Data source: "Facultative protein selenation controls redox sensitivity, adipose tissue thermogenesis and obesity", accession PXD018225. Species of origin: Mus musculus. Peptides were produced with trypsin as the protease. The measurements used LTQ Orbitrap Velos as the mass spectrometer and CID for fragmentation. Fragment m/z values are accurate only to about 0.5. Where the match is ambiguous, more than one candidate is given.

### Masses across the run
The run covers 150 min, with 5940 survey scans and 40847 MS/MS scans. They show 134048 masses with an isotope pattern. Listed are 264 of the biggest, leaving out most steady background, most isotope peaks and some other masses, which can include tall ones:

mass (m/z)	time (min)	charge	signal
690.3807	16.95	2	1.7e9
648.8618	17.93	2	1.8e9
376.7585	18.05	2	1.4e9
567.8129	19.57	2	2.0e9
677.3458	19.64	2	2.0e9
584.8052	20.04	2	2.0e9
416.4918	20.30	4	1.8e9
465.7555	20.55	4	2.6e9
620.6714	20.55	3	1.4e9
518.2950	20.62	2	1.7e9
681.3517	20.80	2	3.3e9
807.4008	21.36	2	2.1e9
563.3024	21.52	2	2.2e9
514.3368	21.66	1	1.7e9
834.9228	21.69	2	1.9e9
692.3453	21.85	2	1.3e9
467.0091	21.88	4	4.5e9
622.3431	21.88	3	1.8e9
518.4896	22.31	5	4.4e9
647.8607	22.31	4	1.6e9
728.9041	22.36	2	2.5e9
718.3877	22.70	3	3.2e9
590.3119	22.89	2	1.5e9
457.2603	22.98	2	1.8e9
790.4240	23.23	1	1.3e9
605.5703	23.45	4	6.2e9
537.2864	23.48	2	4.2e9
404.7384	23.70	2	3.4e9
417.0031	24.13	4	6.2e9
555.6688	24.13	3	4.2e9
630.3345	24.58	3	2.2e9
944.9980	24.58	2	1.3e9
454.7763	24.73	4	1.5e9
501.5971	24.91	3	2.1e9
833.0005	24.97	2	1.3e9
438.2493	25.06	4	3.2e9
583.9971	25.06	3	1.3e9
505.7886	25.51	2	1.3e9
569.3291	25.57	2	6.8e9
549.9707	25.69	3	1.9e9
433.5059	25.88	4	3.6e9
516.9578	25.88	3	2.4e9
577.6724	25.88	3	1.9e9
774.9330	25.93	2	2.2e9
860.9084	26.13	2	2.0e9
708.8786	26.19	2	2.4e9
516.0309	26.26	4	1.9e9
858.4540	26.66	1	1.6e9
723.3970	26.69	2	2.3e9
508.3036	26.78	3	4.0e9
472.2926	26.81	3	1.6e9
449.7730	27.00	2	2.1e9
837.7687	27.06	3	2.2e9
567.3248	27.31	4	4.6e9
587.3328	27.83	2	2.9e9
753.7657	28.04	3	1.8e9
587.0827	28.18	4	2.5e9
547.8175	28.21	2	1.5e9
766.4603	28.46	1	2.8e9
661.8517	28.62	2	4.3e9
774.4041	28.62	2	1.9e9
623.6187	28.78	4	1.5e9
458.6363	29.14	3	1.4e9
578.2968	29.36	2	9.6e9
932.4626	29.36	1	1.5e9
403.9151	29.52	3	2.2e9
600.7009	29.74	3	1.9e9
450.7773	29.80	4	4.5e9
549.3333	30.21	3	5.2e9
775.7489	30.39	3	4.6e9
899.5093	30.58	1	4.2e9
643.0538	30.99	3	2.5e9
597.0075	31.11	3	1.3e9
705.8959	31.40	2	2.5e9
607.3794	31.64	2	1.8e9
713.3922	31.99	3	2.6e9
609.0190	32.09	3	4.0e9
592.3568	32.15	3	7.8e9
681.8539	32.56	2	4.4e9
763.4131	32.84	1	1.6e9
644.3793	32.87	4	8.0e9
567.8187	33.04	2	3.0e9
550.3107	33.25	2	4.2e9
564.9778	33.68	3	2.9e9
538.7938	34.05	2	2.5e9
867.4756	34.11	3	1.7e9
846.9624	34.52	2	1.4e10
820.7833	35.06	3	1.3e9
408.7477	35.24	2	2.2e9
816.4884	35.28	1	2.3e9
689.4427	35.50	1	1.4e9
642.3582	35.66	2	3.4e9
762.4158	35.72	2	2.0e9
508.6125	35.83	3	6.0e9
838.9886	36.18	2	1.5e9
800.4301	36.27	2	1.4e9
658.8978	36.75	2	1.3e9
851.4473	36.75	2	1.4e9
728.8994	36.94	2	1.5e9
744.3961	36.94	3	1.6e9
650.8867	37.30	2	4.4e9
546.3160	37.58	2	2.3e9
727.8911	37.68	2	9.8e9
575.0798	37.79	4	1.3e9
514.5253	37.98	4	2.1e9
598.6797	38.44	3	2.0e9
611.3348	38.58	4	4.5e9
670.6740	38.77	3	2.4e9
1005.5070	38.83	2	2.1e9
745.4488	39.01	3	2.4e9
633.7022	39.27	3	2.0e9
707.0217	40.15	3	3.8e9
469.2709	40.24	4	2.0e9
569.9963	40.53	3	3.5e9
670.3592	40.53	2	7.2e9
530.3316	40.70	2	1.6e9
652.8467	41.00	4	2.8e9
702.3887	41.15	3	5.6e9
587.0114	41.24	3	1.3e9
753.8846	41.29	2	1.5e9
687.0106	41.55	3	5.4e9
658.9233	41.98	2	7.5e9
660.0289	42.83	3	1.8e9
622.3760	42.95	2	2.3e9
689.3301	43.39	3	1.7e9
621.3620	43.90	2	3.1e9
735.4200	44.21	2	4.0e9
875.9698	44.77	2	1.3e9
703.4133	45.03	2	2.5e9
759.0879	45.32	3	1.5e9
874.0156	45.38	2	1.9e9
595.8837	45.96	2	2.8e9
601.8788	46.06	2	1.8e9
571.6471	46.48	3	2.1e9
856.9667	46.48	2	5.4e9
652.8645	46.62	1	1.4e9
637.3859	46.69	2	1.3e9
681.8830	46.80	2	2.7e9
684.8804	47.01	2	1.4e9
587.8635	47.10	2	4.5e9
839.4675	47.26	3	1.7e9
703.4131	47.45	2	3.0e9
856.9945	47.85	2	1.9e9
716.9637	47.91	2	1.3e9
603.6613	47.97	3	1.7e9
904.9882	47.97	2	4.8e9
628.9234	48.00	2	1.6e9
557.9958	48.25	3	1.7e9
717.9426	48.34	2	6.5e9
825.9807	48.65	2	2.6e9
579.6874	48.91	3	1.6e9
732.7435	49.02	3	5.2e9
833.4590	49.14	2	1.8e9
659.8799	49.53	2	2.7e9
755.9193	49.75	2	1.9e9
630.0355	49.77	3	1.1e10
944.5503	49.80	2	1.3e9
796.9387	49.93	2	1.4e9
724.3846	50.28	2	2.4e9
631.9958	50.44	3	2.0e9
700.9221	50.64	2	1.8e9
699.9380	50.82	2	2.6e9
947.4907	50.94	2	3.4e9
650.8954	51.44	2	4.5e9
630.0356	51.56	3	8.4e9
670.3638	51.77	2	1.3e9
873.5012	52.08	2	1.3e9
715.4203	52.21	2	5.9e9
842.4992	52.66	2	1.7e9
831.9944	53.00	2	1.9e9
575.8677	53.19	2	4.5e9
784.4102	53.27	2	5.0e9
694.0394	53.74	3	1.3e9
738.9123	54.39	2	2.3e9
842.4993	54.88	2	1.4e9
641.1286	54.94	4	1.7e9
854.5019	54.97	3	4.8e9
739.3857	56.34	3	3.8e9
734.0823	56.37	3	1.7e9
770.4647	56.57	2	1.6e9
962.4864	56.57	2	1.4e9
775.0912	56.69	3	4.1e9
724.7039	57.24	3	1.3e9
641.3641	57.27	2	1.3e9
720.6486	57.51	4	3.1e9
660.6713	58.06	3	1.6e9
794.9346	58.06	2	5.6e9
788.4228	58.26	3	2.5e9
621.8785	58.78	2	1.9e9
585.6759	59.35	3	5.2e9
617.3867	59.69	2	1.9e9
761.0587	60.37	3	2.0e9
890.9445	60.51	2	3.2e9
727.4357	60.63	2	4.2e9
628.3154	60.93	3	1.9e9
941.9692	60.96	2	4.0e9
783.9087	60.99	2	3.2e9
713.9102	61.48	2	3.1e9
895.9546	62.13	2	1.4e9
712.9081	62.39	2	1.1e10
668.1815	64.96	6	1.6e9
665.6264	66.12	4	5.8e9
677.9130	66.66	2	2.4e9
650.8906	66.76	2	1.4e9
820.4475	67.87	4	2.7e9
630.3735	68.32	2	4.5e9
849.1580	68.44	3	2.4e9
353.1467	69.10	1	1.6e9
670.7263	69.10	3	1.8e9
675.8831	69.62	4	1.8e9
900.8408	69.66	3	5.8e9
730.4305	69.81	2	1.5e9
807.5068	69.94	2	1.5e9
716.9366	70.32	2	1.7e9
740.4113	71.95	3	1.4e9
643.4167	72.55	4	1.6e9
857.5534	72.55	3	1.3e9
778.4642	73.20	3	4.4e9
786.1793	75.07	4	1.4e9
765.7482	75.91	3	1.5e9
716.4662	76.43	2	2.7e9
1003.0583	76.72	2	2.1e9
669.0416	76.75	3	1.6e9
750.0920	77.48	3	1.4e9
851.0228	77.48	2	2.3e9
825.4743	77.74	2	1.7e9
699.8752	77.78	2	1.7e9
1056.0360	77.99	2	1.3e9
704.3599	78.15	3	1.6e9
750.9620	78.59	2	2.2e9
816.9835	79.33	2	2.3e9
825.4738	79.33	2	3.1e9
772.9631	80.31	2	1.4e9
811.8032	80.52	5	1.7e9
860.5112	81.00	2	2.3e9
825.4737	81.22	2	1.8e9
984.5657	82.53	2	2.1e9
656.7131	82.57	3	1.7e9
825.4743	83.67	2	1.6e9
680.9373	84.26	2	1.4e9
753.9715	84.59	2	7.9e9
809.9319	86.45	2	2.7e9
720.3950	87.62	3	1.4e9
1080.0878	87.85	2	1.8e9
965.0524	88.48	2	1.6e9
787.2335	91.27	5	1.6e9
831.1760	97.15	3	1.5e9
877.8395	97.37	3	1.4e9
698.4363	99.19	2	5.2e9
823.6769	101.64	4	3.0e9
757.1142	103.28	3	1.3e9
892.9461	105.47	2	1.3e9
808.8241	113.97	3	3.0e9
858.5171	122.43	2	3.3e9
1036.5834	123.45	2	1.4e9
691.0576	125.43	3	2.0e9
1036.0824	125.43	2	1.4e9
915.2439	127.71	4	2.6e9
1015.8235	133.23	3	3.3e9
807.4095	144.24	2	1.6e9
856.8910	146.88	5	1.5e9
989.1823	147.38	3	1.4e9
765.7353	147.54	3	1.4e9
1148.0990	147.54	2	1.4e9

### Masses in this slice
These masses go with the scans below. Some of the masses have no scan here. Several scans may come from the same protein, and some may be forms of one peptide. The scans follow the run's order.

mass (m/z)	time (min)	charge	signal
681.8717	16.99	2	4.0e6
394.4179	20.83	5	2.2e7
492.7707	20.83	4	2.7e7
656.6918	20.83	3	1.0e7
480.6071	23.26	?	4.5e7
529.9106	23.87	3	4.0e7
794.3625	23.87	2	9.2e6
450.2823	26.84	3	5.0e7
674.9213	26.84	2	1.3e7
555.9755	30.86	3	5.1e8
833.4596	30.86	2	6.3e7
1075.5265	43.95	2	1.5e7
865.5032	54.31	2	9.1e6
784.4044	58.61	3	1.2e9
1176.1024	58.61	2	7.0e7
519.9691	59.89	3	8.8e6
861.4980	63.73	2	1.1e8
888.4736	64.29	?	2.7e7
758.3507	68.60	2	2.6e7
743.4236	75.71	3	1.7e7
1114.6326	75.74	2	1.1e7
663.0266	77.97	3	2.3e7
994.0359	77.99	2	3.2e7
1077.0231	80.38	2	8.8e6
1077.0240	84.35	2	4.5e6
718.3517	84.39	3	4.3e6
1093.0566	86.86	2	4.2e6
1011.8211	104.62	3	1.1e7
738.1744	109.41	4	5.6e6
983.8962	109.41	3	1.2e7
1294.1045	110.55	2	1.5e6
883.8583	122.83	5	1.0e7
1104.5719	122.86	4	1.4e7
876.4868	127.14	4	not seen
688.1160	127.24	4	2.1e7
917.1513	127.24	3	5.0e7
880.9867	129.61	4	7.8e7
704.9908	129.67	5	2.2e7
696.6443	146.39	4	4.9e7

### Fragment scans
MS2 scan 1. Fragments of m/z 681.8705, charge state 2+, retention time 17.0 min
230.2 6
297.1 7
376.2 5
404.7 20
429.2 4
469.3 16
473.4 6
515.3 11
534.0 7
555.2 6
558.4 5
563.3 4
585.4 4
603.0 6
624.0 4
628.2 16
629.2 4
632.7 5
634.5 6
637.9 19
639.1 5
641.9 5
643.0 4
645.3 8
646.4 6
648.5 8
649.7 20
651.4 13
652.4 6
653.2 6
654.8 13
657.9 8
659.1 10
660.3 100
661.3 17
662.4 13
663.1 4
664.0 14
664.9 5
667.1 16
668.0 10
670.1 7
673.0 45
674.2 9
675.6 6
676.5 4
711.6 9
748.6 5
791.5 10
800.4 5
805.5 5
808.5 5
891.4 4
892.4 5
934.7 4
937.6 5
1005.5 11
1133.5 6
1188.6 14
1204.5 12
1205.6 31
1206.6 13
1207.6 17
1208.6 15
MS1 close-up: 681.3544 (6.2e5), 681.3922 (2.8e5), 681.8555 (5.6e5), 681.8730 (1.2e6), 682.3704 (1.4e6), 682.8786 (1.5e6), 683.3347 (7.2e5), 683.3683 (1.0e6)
Top hit: no confident match

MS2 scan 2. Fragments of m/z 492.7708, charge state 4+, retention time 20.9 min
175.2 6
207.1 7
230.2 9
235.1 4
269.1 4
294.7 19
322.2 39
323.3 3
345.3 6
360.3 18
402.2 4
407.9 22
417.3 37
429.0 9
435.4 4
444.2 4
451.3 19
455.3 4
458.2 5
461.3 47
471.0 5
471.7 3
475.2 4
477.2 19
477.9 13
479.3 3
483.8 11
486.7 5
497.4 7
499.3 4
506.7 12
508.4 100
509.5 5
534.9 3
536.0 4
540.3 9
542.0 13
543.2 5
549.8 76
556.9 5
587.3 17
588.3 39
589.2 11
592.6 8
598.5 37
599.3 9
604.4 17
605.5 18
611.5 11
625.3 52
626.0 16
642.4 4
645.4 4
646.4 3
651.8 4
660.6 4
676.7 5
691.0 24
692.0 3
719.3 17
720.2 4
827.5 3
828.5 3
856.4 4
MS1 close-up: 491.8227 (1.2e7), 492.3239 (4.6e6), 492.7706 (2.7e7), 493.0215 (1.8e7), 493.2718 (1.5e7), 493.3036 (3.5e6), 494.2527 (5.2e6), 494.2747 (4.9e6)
Top hit: [TMT6plex]-DLEAK[TMT6plex]PHMHEFR (0.99)
Explained peaks:
- 175.2: y1
- 294.7: y4++
- 322.2: y2
- 345.3: b1
- 360.3: y5++
- 417.3: b7+++
- 429.0: y6++
- 451.3: y3
- 458.2: b2
- 461.3: y9+++ or b8+++
- 477.2: y7++
- 506.7: b9+++
- 508.4: b5++
- 542.0: y11+++
- 549.8: b10+++
- 556.9: b6++
- 587.3: b3
- 588.3: y4
- 589.2: y4 iso1
- 625.3: b7++
- 691.0: b8++
- 719.3: y5
- 720.2: y5 iso1
- 856.4: y6

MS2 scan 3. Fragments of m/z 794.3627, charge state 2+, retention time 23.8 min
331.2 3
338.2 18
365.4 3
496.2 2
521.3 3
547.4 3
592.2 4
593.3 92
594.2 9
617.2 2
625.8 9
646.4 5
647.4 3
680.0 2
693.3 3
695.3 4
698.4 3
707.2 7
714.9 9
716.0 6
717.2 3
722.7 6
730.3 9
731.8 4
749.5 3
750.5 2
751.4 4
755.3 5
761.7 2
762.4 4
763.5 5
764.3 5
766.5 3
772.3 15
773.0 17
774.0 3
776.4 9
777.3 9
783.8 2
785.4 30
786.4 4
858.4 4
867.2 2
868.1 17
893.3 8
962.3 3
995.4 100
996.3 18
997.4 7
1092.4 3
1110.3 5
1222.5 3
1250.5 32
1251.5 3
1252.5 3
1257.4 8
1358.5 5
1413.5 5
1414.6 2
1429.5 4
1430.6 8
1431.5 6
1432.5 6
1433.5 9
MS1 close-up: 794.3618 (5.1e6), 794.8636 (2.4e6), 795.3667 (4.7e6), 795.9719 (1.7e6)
Top hit: [TMT6plex]-TFDHYC[Nethylmaleimide]EYR (0.99)
Explained peaks:
- 331.2: b1
- 338.2: y2
- 593.3: b3
- 594.2: b3 iso1
- 625.8: b7++
- 695.3: y4
- 730.3: b4
- 785.4: p-H2O++
- 858.4: y5
- 893.3: b5
- 995.4: y6
- 996.3: y6 iso1
- 1092.4: y7-H2O
- 1110.3: y7
- 1250.5: b7
- 1251.5: b7 iso1
- 1257.4: y8
- 1413.5: b8
- 1414.6: b8 iso1

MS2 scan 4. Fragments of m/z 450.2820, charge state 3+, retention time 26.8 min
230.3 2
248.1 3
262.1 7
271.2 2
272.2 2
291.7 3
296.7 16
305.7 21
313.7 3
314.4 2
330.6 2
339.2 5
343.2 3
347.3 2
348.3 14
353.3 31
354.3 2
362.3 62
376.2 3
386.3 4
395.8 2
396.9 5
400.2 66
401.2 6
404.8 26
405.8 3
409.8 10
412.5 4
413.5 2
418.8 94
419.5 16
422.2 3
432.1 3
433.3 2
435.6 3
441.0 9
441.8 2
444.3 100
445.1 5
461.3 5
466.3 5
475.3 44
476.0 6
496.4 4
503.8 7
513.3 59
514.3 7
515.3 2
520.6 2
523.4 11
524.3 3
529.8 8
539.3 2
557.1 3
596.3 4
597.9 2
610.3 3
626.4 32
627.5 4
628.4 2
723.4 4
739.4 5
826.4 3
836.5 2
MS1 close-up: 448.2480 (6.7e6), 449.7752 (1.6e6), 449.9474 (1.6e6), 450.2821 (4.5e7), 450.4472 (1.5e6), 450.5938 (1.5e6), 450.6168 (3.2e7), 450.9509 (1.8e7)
Top hit: [TMT6plex]-GVHSLILGAPR (0.99)
Explained peaks:
- 272.2: y2
- 296.7: b4-H2O++
- 305.7: b4++
- 313.7: y6++
- 343.2: y3
- 353.3: b5-H2O++
- 362.3: b5++
- 386.3: b2
- 400.2: y4
- 401.2: y4 iso1
- 404.8: y8-H2O++
- 409.8: b6-H2O++
- 418.8: b6++
- 444.3: p-H2O+++
- 475.3: b7++
- 503.8: b8++
- 513.3: y5
- 514.3: y5 iso1
- 523.4: b3
- 524.3: b3 iso1
- 539.3: b9++
- 610.3: b4
- 626.4: y6
- 627.5: y6 iso1
- 723.4: b5
- 739.4: y7
- 826.4: y8

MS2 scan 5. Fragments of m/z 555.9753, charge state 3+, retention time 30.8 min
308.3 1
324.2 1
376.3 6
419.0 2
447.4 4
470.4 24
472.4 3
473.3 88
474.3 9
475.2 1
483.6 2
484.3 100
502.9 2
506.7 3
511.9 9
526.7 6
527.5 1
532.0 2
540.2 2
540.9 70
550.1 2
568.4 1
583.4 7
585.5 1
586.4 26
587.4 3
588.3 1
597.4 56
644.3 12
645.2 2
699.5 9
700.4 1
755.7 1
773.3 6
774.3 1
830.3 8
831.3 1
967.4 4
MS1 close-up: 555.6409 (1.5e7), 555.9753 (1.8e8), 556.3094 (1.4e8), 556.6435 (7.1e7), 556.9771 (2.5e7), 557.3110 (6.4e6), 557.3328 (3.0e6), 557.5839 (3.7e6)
Top hit: [TMT6plex]-AC[Nethylmaleimide]DEGHIIPK[TMT6plex] (0.99)
Explained peaks:
- 376.3: y1
- 447.4: y6++
- 473.3: y2
- 474.3: y2 iso1
- 484.3: b6++
- 511.9: y7++
- 540.9: b7++
- 586.4: y3
- 587.4: y3 iso1
- 597.4: b8++
- 644.3: b3
- 645.2: b3 iso1
- 699.5: y4
- 700.4: y4 iso1
- 773.3: b4
- 774.3: b4 iso1
- 830.3: b5
- 831.3: b5 iso1
- 967.4: b6

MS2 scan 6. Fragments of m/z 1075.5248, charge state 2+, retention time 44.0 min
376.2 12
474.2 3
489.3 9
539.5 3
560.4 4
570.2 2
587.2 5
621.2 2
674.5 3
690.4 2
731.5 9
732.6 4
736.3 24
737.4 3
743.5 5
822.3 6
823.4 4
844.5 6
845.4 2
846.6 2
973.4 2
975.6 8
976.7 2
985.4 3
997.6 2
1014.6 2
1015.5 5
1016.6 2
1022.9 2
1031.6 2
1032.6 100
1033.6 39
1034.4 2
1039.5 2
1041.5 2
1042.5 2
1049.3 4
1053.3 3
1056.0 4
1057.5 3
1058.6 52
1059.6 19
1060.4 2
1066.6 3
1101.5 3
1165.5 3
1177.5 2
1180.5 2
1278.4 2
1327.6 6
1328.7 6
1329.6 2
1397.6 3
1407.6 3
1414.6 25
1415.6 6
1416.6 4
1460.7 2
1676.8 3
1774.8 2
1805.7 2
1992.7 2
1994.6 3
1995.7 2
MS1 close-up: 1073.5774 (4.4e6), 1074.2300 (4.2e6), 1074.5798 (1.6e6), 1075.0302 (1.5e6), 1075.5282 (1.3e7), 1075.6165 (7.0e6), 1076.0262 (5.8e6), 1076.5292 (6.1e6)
Top hit: [TMT6plex]-DEFDSPEQTEGFYK[TMT6plex] (0.99)
Explained peaks:
- 376.2: y1
- 474.2: b2
- 539.5: y2
- 736.3: b4
- 737.4: b4 iso1
- 743.5: y4
- 973.4: y6
- 1049.3: b7
- 1066.6: p-H2O++
- 1101.5: y7
- 1177.5: b8
- 1327.6: y9
- 1328.7: y9 iso1
- 1397.6: y10-NH3
- 1407.6: b10
- 1414.6: y10
- 1415.6: y10 iso1
- 1676.8: y12
- 1774.8: b13
- 1805.7: y13

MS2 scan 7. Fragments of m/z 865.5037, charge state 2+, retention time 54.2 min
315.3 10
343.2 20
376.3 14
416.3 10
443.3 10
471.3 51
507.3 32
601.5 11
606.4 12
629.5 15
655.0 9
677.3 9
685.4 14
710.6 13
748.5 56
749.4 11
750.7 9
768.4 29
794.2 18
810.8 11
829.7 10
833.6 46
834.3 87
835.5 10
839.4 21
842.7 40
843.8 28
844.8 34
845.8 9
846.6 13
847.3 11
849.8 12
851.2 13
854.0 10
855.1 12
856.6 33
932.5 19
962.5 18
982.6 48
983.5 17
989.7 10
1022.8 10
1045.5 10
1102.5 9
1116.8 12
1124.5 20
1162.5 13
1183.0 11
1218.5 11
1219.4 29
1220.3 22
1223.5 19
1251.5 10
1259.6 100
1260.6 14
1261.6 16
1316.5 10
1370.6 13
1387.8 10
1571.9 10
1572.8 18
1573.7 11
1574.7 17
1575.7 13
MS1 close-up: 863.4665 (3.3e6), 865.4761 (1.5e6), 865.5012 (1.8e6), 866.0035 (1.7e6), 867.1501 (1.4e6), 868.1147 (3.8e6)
Top hit: [TMT6plex]-LQPAEVDAAVMK[TMT6plex] (0.99)
Explained peaks:
- 315.3: a1
- 343.2: b1
- 376.3: y1
- 443.3: a2
- 471.3: b2
- 507.3: y2
- 606.4: y3
- 677.3: y4
- 748.5: y5
- 749.4: y5 iso1
- 768.4: b5
- 856.6: p-H2O++
- 962.5: y7
- 982.6: b7
- 983.5: b7 iso1
- 1124.5: b9
- 1162.5: y9
- 1223.5: b10
- 1259.6: y10
- 1260.6: y10 iso1
- 1387.8: y11

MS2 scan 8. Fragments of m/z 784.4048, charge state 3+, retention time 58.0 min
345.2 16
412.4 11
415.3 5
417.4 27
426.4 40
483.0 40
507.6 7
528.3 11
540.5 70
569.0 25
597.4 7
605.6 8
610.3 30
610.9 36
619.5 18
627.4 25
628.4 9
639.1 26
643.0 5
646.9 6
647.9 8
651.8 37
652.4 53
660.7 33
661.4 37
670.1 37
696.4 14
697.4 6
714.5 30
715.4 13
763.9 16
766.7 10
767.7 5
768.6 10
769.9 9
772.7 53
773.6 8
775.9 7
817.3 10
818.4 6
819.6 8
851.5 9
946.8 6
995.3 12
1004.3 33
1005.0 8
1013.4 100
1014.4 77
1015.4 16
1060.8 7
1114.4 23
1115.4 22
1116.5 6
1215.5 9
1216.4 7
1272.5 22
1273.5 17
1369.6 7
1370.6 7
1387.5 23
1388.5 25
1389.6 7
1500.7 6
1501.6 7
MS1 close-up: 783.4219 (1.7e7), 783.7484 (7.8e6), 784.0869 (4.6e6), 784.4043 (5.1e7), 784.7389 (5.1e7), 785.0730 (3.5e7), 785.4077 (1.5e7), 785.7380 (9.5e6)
Top hit: [TMT6plex]-NALVSHLDGTTPVC[Nethylmaleimide]EDIGR (0.99)
Explained peaks:
- 345.2: y3
- 415.3: b2
- 426.4: b6++
- 483.0: b7++
- 528.3: b3
- 540.5: b8++
- 569.0: b9++
- 610.3: b4-NH3 or b10-H2O++
- 619.5: b10++
- 627.4: b4
- 628.4: b4 iso1
- 670.1: y18+++ or b11++
- 696.4: b5-H2O
- 714.5: b5
- 715.4: b5 iso1
- 817.3: y6
- 818.4: y6 iso1
- 819.6: y14++
- 851.5: b6
- 1004.3: b16++ or y18++
- 1013.4: y8
- 1014.4: y8 iso1
- 1114.4: y9
- 1215.5: y10
- 1216.4: y10 iso1
- 1272.5: y11
- 1273.5: y11 iso1
- 1369.6: y12-H2O
- 1370.6: y12-NH3
- 1387.5: y12
- 1500.7: y13

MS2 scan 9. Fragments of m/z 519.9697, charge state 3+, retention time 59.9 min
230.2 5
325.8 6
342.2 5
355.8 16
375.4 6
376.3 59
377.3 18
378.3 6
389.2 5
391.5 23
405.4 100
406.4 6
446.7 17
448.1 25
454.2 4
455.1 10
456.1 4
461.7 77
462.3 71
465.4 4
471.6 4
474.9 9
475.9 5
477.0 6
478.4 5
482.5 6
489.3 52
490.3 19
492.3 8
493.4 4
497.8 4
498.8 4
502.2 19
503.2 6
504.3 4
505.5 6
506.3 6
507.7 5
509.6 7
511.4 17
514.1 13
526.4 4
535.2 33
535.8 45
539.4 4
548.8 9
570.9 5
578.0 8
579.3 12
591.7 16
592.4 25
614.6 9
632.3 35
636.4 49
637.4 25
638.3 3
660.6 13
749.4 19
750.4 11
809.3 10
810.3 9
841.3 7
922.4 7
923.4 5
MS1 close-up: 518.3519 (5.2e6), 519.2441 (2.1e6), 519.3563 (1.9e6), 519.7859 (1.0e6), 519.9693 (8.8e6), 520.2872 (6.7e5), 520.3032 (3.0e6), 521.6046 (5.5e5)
Top hit: [TMT6plex]-DHC[Nethylmaleimide]VLFLK[TMT6plex] (0.99)
Explained peaks:
- 355.8: b3++
- 375.4: y4++
- 376.3: y1
- 377.3: y1 iso1
- 405.4: b4++ or y7+++
- 454.2: a2
- 461.7: b5++
- 489.3: y2
- 490.3: y2 iso1
- 514.1: p-H2O+++
- 535.2: b6++
- 591.7: b7++
- 636.4: y3
- 637.4: y3 iso1
- 749.4: y4
- 750.4: y4 iso1
- 809.3: b4
- 922.4: b5
- 923.4: b5 iso1

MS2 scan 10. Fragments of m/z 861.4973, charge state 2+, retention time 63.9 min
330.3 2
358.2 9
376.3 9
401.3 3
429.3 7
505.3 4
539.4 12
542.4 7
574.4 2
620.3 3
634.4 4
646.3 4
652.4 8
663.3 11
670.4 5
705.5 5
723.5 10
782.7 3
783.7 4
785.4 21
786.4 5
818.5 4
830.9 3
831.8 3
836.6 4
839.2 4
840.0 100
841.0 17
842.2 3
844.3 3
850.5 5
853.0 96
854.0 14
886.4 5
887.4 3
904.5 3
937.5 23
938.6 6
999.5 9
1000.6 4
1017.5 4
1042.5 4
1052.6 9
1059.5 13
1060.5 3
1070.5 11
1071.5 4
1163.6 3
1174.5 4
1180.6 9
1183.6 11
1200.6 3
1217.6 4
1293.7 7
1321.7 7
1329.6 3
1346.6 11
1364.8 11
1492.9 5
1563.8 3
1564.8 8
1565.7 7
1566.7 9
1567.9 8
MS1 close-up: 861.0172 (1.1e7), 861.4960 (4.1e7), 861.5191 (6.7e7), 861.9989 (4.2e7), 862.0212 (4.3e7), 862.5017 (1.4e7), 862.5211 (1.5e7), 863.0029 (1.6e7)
Top hit: unidentified

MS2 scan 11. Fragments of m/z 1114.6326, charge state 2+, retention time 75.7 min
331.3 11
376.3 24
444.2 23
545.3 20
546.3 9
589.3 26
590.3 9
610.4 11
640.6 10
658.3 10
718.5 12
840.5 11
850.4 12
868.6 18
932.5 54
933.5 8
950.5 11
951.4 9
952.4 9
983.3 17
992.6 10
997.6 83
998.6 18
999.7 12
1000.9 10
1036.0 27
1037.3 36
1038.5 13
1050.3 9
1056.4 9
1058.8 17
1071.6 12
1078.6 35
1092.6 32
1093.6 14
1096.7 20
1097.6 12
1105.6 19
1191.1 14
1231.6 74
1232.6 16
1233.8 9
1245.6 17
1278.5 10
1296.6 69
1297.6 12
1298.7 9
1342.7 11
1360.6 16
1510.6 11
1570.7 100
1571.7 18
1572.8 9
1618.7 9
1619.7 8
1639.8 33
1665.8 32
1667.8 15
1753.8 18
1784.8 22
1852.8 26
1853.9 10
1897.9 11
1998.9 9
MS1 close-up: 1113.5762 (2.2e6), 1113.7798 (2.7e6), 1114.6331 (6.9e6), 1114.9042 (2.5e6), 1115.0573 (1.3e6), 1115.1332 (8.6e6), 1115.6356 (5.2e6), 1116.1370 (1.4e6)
Top hit: [TMT6plex]-TITLE[Dehydrated]VEPSDTIENVK[TMT6plex] (0.85)
Explained peaks:
- 376.3: y1
- 444.2: b2
- 545.3: b3
- 546.3: b3 iso1
- 589.3: y3
- 590.3: y3 iso1
- 658.3: b4
- 840.5: a6
- 850.4: b6-H2O
- 868.6: b6
- 932.5: y6
- 933.5: y6 iso1
- 997.6: b7
- 998.6: b7 iso1
- 1105.6: p-H2O++
- 1231.6: y9
- 1232.6: y9 iso1
- 1278.5: b10-H2O
- 1296.6: b10
- 1297.6: b10 iso1
- 1342.7: y10-H2O
- 1360.6: y10
- 1510.6: b12
- 1570.7: y12
- 1571.7: y12 iso1
- 1639.8: b13
- 1665.8: y13-H2O
- 1753.8: b14
- 1784.8: y14
- 1852.8: b15
- 1853.9: b15 iso1
- 1897.9: y15

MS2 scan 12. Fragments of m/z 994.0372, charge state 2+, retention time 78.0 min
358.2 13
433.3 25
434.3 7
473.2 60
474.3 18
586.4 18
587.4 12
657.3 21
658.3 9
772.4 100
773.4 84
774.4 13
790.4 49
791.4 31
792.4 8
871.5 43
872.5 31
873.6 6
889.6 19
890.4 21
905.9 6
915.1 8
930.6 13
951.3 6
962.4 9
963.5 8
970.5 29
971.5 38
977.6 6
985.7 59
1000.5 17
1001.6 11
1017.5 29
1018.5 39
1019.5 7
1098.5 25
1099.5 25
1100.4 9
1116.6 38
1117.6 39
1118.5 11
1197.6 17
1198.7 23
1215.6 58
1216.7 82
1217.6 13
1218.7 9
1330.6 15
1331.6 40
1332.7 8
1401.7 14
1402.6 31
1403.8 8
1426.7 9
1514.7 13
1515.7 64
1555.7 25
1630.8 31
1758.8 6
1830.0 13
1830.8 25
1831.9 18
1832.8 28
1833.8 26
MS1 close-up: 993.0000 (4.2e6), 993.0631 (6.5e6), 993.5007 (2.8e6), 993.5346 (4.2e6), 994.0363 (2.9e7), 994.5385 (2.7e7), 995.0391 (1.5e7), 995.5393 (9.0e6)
Top hit: [TMT6plex]-QDLADVVQVC[Nethylmaleimide]EGK[TMT6plex] (0.99)
Explained peaks:
- 358.2: b1
- 433.3: y2
- 434.3: y2 iso1
- 473.2: b2
- 474.3: b2 iso1
- 586.4: b3
- 657.3: b4
- 658.3: b4 iso1
- 772.4: b5
- 790.4: y4
- 791.4: y4 iso1
- 871.5: b6
- 889.6: y5
- 970.5: b7
- 1000.5: y6-NH3
- 1001.6: y6-NH3 iso1
- 1017.5: y6
- 1098.5: b8
- 1099.5: y7-NH3
- 1100.4: y7-NH3 iso1
- 1116.6: y7
- 1197.6: b9
- 1198.7: y8-NH3
- 1215.6: y8
- 1330.6: y9
- 1401.7: y10
- 1514.7: y11

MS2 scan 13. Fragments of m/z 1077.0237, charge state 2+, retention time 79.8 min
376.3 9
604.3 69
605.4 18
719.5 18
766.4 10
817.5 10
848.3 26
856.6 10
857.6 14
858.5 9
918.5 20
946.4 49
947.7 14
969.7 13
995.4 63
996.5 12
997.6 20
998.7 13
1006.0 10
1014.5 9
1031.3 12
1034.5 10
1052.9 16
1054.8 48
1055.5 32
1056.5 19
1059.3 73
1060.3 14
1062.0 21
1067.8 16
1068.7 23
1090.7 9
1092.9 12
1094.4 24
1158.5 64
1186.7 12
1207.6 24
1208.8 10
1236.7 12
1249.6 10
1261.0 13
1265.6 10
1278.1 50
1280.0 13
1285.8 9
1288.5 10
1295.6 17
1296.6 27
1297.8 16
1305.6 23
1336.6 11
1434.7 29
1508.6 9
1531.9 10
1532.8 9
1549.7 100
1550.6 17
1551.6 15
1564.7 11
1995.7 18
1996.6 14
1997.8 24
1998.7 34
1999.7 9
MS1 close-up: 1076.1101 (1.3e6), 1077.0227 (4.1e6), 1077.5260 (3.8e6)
Top hit: [TMT6plex]-GSNTC[Nethylmaleimide]ELVFEDC[Nethylmaleimide]K[TMT6plex] (0.99)
Explained peaks:
- 376.3: y1
- 604.3: y2
- 605.4: y2 iso1
- 719.5: y3
- 817.5: b5
- 848.3: y4
- 946.4: b6
- 995.4: y5
- 996.5: y5 iso1
- 1059.3: b7
- 1060.3: b7 iso1
- 1067.8: p-H2O++
- 1094.4: y6
- 1158.5: b8
- 1207.6: y7
- 1288.5: b9-NH3
- 1305.6: b9
- 1336.6: y8
- 1434.7: b10
- 1549.7: b11
- 1550.6: b11 iso1
- 1564.7: y9

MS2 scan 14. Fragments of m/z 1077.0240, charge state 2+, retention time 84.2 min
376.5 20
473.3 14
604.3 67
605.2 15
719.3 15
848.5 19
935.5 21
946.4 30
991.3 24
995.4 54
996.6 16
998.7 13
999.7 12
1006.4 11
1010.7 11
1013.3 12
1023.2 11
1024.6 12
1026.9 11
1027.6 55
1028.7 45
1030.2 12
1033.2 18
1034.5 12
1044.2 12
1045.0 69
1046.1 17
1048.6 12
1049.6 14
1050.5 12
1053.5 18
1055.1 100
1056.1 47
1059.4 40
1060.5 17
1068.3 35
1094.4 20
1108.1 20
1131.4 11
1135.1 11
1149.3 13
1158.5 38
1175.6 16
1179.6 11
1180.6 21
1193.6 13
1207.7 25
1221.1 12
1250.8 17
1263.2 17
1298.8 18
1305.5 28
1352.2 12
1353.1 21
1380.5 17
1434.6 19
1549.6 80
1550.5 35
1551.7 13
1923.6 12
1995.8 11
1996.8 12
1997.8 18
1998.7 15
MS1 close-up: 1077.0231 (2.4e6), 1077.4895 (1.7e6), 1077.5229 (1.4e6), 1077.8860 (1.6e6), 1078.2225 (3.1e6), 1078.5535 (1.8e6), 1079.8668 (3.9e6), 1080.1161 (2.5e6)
The same precursor as scan 13, but 4 min later. Recurring here: that scan's b10, b11, y2, y3, y4, y5, y6 and y7.
Top hit: [TMT6plex]-GSNTC[Nethylmaleimide]ELVFEDC[Nethylmaleimide]K[TMT6plex] (0.99)
Explained peaks:
- 604.3: y2
- 605.2: y2 iso1
- 719.3: y3
- 848.5: y4
- 946.4: b6
- 995.4: y5
- 996.6: y5 iso1
- 1059.4: b7
- 1060.5: b7 iso1
- 1068.3: p-H2O++
- 1094.4: y6
- 1158.5: b8
- 1207.7: y7
- 1305.5: b9
- 1434.6: b10
- 1549.6: b11
- 1550.5: b11 iso1

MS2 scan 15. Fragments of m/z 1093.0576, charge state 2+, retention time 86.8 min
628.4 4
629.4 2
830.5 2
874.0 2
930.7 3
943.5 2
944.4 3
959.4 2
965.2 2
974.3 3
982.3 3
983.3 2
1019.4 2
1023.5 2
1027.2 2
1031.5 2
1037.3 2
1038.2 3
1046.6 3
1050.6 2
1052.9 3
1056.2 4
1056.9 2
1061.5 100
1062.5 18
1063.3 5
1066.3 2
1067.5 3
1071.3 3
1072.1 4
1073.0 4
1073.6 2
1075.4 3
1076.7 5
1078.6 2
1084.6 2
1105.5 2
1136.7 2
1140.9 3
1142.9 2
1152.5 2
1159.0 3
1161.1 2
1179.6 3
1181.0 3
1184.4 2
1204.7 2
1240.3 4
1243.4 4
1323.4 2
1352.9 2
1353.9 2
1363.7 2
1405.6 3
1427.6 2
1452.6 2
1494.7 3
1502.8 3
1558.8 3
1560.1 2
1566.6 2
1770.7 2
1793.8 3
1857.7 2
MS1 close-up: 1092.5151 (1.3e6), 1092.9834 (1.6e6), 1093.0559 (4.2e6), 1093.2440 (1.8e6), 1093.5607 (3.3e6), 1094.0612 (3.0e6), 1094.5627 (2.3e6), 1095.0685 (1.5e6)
Top hit: [TMT6plex]-VSPDMAIFITM[Oxidation]NPGYAGR (0.60)
Explained peaks:
- 628.4: b4
- 629.4: b4 iso1
- 830.5: b6
- 943.5: b7

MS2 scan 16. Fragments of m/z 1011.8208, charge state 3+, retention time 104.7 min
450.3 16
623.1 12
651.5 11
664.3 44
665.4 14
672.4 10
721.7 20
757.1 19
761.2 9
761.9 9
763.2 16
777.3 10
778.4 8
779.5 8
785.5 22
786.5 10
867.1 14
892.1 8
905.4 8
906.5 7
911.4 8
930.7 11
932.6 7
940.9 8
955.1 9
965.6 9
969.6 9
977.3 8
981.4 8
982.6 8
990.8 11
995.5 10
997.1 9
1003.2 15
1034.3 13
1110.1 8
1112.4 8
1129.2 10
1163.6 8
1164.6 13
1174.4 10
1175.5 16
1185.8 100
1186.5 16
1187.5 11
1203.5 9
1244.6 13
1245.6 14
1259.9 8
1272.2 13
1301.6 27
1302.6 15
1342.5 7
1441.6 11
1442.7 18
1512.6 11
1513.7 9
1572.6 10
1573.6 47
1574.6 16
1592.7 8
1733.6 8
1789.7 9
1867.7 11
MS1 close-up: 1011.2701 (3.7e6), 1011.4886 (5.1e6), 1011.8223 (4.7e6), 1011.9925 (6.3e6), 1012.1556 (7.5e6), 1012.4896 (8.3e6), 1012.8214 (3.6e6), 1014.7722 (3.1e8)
Top hit: [TMT6plex]-YFYDQC[Nethylmaleimide]PAVAGYGPIEQLPDYNR (0.90)
Explained peaks:
- 623.1: y10++
- 651.5: y11++
- 664.3: y5
- 665.4: y5 iso1
- 761.2: y13++
- 777.3: y6
- 785.5: b11++
- 867.1: b12++
- 905.4: y7
- 930.7: y17++
- 1034.3: y8
- 1129.2: b17++
- 1174.4: b6
- 1185.8: b18++
- 1244.6: y10
- 1301.6: y11
- 1302.6: y11 iso1
- 1342.5: b8
- 1441.6: b9
- 1512.6: b10
- 1513.7: b10 iso1
- 1592.7: y14
- 1789.7: b13

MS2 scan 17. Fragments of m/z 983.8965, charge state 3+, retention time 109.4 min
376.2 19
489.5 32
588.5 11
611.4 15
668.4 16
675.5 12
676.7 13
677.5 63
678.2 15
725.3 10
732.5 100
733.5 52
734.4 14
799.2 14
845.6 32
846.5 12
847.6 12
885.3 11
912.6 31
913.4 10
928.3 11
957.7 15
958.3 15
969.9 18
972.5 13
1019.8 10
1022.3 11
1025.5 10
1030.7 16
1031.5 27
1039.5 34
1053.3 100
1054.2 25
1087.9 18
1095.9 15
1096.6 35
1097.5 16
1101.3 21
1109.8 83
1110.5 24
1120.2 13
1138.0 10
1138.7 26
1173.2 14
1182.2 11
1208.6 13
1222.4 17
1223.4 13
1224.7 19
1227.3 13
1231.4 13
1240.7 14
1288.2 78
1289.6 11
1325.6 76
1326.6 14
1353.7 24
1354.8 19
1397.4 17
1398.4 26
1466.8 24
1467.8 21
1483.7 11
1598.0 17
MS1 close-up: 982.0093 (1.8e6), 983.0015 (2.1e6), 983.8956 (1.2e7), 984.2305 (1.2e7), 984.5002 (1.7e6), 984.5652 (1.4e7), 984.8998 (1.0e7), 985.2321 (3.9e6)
Top hit: [TMT6plex]-APVNTAELTNLLMQQNHIGSVIK[TMT6plex] (0.99)
Explained peaks:
- 376.2: y1
- 489.5: y2
- 588.5: y3
- 611.4: b4
- 675.5: y4
- 677.5: b11++
- 732.5: y5
- 733.5: y5 iso1
- 845.6: y6
- 846.5: y6 iso1
- 912.6: y14++
- 1019.8: y16++
- 1025.5: b8
- 1053.3: b17++
- 1096.6: y8
- 1097.5: y8 iso1
- 1109.8: b18++
- 1138.0: b19++
- 1222.4: b21-H2O++
- 1224.7: y9
- 1227.3: y20++
- 1231.4: b21++
- 1240.7: b10
- 1288.2: b22++
- 1325.6: y22++
- 1353.7: b11
- 1354.8: b11 iso1
- 1466.8: b12
- 1467.8: b12 iso1
- 1483.7: y11
- 1598.0: b13

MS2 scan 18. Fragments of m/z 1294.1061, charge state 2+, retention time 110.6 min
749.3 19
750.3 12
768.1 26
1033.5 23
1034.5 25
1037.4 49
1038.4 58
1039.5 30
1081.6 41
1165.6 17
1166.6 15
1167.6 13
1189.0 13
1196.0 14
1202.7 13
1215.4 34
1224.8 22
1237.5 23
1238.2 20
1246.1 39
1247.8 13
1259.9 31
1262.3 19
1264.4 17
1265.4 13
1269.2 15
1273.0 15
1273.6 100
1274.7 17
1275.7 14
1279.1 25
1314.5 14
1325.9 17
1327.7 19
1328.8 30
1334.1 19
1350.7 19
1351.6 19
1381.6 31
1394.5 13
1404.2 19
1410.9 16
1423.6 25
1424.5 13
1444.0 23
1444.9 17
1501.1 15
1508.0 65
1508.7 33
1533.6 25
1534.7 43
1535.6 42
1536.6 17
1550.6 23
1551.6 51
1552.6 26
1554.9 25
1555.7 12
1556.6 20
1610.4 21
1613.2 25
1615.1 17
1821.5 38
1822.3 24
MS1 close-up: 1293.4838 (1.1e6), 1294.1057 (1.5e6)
Top hit: [TMT6plex]-GFFIC[Nethylmaleimide]DQPYEPVSPYSC[Nethylmaleimide]R (0.90)
Explained peaks:
- 1033.5: y8
- 1037.4: b6
- 1165.6: b7
- 1166.6: b7 iso1
- 1550.6: y12
- 1554.9: b10
- 1555.7: b10 iso1

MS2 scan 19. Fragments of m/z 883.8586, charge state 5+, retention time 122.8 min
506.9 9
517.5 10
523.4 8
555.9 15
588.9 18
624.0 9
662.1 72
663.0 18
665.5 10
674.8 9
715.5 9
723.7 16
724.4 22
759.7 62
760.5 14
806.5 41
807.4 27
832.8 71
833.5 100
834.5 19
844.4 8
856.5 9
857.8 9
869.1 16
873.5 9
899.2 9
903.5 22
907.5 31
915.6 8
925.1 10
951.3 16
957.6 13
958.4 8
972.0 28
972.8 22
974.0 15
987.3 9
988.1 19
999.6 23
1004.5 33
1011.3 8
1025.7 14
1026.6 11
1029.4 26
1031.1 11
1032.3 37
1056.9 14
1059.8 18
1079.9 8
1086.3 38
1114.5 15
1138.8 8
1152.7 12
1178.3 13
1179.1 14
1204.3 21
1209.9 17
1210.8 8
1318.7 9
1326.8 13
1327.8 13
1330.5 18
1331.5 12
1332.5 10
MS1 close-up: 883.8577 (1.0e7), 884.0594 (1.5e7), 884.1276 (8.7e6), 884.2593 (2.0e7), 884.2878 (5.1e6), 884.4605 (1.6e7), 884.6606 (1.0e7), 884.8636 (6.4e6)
Top hit: [TMT6plex]-K[TMT6plex]IGYNPDTVAFVPISGWNGDNM[Oxidation]LEPSANM[Oxidation]PWFK[TMT6plex] (0.99)
Explained peaks:
- 523.4: y2
- 624.0: b7++
- 662.1: y9++
- 759.7: b10++
- 806.5: y4
- 807.4: y4 iso1
- 832.8: b11++
- 903.5: b4-NH3
- 999.6: y15++
- 1031.1: b15++
- 1059.8: b16++
- 1152.7: b17++
- 1178.3: y18++
- 1209.9: b18++
- 1326.8: y21++

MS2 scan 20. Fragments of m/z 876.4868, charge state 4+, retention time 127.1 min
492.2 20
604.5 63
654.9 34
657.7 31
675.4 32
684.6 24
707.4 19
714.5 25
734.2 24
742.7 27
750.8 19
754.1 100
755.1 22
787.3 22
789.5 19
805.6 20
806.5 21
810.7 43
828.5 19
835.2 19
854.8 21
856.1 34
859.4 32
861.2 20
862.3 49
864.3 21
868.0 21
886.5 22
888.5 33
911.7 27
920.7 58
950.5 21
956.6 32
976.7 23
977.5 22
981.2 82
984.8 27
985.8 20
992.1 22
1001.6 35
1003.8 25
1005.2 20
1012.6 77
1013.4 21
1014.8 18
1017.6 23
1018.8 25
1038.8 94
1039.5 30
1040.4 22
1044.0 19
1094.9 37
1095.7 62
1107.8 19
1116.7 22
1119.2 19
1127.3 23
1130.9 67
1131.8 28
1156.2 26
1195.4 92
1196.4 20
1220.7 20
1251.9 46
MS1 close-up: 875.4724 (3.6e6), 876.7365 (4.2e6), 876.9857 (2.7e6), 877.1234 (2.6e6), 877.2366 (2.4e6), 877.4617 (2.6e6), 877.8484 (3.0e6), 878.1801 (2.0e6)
Top hit: unidentified

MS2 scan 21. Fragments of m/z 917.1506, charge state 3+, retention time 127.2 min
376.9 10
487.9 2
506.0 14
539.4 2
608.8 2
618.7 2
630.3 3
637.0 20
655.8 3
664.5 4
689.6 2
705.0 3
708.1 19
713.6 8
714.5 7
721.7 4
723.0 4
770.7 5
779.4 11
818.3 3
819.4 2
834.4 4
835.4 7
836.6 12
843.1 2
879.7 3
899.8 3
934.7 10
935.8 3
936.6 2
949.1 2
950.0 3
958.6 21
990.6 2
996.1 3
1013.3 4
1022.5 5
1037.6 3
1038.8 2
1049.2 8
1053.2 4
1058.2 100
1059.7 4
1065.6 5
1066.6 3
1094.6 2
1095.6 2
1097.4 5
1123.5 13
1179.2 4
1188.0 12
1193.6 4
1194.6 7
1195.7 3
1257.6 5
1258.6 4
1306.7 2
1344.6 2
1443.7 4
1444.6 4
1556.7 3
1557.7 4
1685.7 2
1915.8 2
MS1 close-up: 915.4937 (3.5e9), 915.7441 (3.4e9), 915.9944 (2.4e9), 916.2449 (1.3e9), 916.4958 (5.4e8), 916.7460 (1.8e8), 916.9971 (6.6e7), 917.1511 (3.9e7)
Top hit: [TMT6plex]-TYNLGTGTGYSVLQMVQAMEK[TMT6plex] (0.90)
Explained peaks:
- 818.3: y5-NH3
- 835.4: y5
- 843.1: b14++
- 949.1: b16-H2O++
- 1037.6: b8
- 1038.8: b8 iso1
- 1065.6: y7
- 1094.6: b9
- 1095.6: b9 iso1
- 1123.5: b19++
- 1188.0: b20++
- 1193.6: y8
- 1257.6: b10
- 1258.6: b10 iso1
- 1306.7: y9
- 1344.6: b11
- 1443.7: b12
- 1444.6: b12 iso1
- 1556.7: b13
- 1557.7: b13 iso1

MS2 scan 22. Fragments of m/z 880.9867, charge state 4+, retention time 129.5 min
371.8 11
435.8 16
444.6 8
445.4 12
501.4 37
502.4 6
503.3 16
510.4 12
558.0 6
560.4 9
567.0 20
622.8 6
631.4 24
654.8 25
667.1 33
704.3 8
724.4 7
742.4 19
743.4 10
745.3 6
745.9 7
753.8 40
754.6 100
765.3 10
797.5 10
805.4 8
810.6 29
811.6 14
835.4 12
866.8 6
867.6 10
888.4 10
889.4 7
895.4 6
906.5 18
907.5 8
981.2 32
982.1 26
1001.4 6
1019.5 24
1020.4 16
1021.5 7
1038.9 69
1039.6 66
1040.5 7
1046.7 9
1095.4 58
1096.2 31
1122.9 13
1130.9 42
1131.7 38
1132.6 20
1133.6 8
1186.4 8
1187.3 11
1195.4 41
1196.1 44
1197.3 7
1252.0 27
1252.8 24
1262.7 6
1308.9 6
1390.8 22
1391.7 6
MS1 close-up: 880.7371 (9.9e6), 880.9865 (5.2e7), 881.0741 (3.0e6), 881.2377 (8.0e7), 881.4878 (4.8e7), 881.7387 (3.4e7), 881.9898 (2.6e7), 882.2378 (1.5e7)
Top hit: [TMT6plex]-DGSASGTTLLEALDC[Nethylmaleimide]ILPPTRPTDK[TMT6plex]PLR (0.99)
Explained peaks:
- 371.8: y4++
- 510.4: b9++
- 560.4: b4
- 567.0: b10++
- 631.4: b11++
- 667.1: b12++
- 704.3: b6
- 742.4: y4
- 743.4: y4 iso1
- 753.8: y11++
- 797.5: y18+++
- 805.4: b7
- 810.6: y12++
- 888.4: b8-H2O
- 889.4: b8-H2O iso1
- 906.5: b8
- 907.5: b8 iso1
- 981.2: y14++
- 1001.4: b9-H2O
- 1019.5: b9
- 1020.4: b9 iso1
- 1038.9: y15++
- 1095.4: y16++
- 1130.9: y17++
- 1195.4: y18++
- 1252.0: y19++

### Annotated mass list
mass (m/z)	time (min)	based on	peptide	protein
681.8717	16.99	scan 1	unassigned	-
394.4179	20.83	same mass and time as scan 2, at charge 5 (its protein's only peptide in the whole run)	[TMT6plex]-DLEAK[TMT6plex]PHMHEFR	P3h1 (rests on one peptide)
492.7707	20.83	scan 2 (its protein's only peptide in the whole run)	[TMT6plex]-DLEAK[TMT6plex]PHMHEFR	P3h1 (rests on one peptide)
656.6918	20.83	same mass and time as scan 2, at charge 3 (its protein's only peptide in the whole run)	[TMT6plex]-DLEAK[TMT6plex]PHMHEFR	P3h1 (rests on one peptide)
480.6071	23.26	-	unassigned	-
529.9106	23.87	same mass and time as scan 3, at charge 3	[TMT6plex]-TFDHYC[Nethylmaleimide]EYR	Dync1h1
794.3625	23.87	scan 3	[TMT6plex]-TFDHYC[Nethylmaleimide]EYR	Dync1h1
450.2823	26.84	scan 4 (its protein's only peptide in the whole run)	[TMT6plex]-GVHSLILGAPR	Itgad (or a close relative) (rests on one peptide)
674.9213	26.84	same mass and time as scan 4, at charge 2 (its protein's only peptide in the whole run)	[TMT6plex]-GVHSLILGAPR	Itgad (or a close relative) (rests on one peptide)
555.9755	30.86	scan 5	[TMT6plex]-AC[Nethylmaleimide]DEGHIIPK[TMT6plex]	Ivd
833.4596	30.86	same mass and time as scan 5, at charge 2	[TMT6plex]-AC[Nethylmaleimide]DEGHIIPK[TMT6plex]	Ivd
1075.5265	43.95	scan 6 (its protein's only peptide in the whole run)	[TMT6plex]-DEFDSPEQTEGFYK[TMT6plex]	Rsl1d1 (rests on one peptide)
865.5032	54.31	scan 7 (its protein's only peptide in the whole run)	[TMT6plex]-LQPAEVDAAVMK[TMT6plex]	Zzef1 (rests on one peptide)
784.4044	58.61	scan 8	[TMT6plex]-NALVSHLDGTTPVC[Nethylmaleimide]EDIGR	Uqcrc1
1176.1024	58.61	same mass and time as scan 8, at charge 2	[TMT6plex]-NALVSHLDGTTPVC[Nethylmaleimide]EDIGR	Uqcrc1
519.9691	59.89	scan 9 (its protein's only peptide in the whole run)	[TMT6plex]-DHC[Nethylmaleimide]VLFLK[TMT6plex]	Prepl (rests on one peptide)
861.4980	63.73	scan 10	unassigned	-
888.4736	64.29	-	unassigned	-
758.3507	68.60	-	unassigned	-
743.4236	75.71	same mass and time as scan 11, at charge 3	[TMT6plex]-TITLE[Dehydrated]VEPSDTIENVK[TMT6plex]	Rps27a (or a close relative)
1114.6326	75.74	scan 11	[TMT6plex]-TITLE[Dehydrated]VEPSDTIENVK[TMT6plex]	Rps27a (or a close relative)
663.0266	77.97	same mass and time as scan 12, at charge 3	[TMT6plex]-QDLADVVQVC[Nethylmaleimide]EGK[TMT6plex]	Dync1h1
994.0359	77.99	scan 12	[TMT6plex]-QDLADVVQVC[Nethylmaleimide]EGK[TMT6plex]	Dync1h1
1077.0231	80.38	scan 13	[TMT6plex]-GSNTC[Nethylmaleimide]ELVFEDC[Nethylmaleimide]K[TMT6plex]	Ivd
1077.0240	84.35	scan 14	[TMT6plex]-GSNTC[Nethylmaleimide]ELVFEDC[Nethylmaleimide]K[TMT6plex]	Ivd
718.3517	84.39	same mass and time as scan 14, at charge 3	[TMT6plex]-GSNTC[Nethylmaleimide]ELVFEDC[Nethylmaleimide]K[TMT6plex]	Ivd
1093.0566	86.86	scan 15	[TMT6plex]-VSPDMAIFITM[Oxidation]NPGYAGR (uncertain)	Dync1h1, if the peptide is right
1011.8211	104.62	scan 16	[TMT6plex]-YFYDQC[Nethylmaleimide]PAVAGYGPIEQLPDYNR	Uqcrc1
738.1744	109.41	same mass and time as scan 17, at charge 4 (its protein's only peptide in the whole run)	[TMT6plex]-APVNTAELTNLLMQQNHIGSVIK[TMT6plex]	Bccip (rests on one peptide)
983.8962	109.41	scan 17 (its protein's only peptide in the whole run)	[TMT6plex]-APVNTAELTNLLMQQNHIGSVIK[TMT6plex]	Bccip (rests on one peptide)
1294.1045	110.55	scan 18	[TMT6plex]-GFFIC[Nethylmaleimide]DQPYEPVSPYSC[Nethylmaleimide]R	Eprs1
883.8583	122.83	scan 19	[TMT6plex]-K[TMT6plex]IGYNPDTVAFVPISGWNGDNM[Oxidation]LEPSANM[Oxidation]PWFK[TMT6plex]	Eef1a1
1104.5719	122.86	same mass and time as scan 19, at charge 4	[TMT6plex]-K[TMT6plex]IGYNPDTVAFVPISGWNGDNM[Oxidation]LEPSANM[Oxidation]PWFK[TMT6plex]	Eef1a1
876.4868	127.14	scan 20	unassigned	-
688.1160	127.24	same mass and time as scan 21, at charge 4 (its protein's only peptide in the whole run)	[TMT6plex]-TYNLGTGTGYSVLQMVQAMEK[TMT6plex]	Gale (rests on one peptide)
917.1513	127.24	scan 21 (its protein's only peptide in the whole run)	[TMT6plex]-TYNLGTGTGYSVLQMVQAMEK[TMT6plex]	Gale (rests on one peptide)
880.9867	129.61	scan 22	[TMT6plex]-DGSASGTTLLEALDC[Nethylmaleimide]ILPPTRPTDK[TMT6plex]PLR	Eef1a1
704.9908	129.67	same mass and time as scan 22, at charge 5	[TMT6plex]-DGSASGTTLLEALDC[Nethylmaleimide]ILPPTRPTDK[TMT6plex]PLR	Eef1a1
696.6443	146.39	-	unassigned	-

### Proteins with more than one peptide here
- Scans 3 and 12: 2 peptides of Cytoplasmic dynein 1 heavy chain 1 (Dync1h1, Q9JHU4). These scans cover residues 2632-2640 and 4427-4439 of its 4644 residues. Scan 15 may belong here too.
- Scans 5, 13 and 14: 2 peptides of Isovaleryl-CoA dehydrogenase, mitochondrial (Ivd, Q9JHI5). These scans cover residues 248-260 and 347-356 of its 424 residues.
- Scans 8 and 16: 2 peptides of Cytochrome b-c1 complex subunit 1, mitochondrial (Uqcrc1, Q9CZ13). These scans cover residues 397-415 and 448-470 of its 480 residues.
- Scans 19 and 22: 2 peptides of Elongation factor 1-alpha 1 (Eef1a1, P10126). These scans cover residues 180-212 and 220-247 of its 462 residues.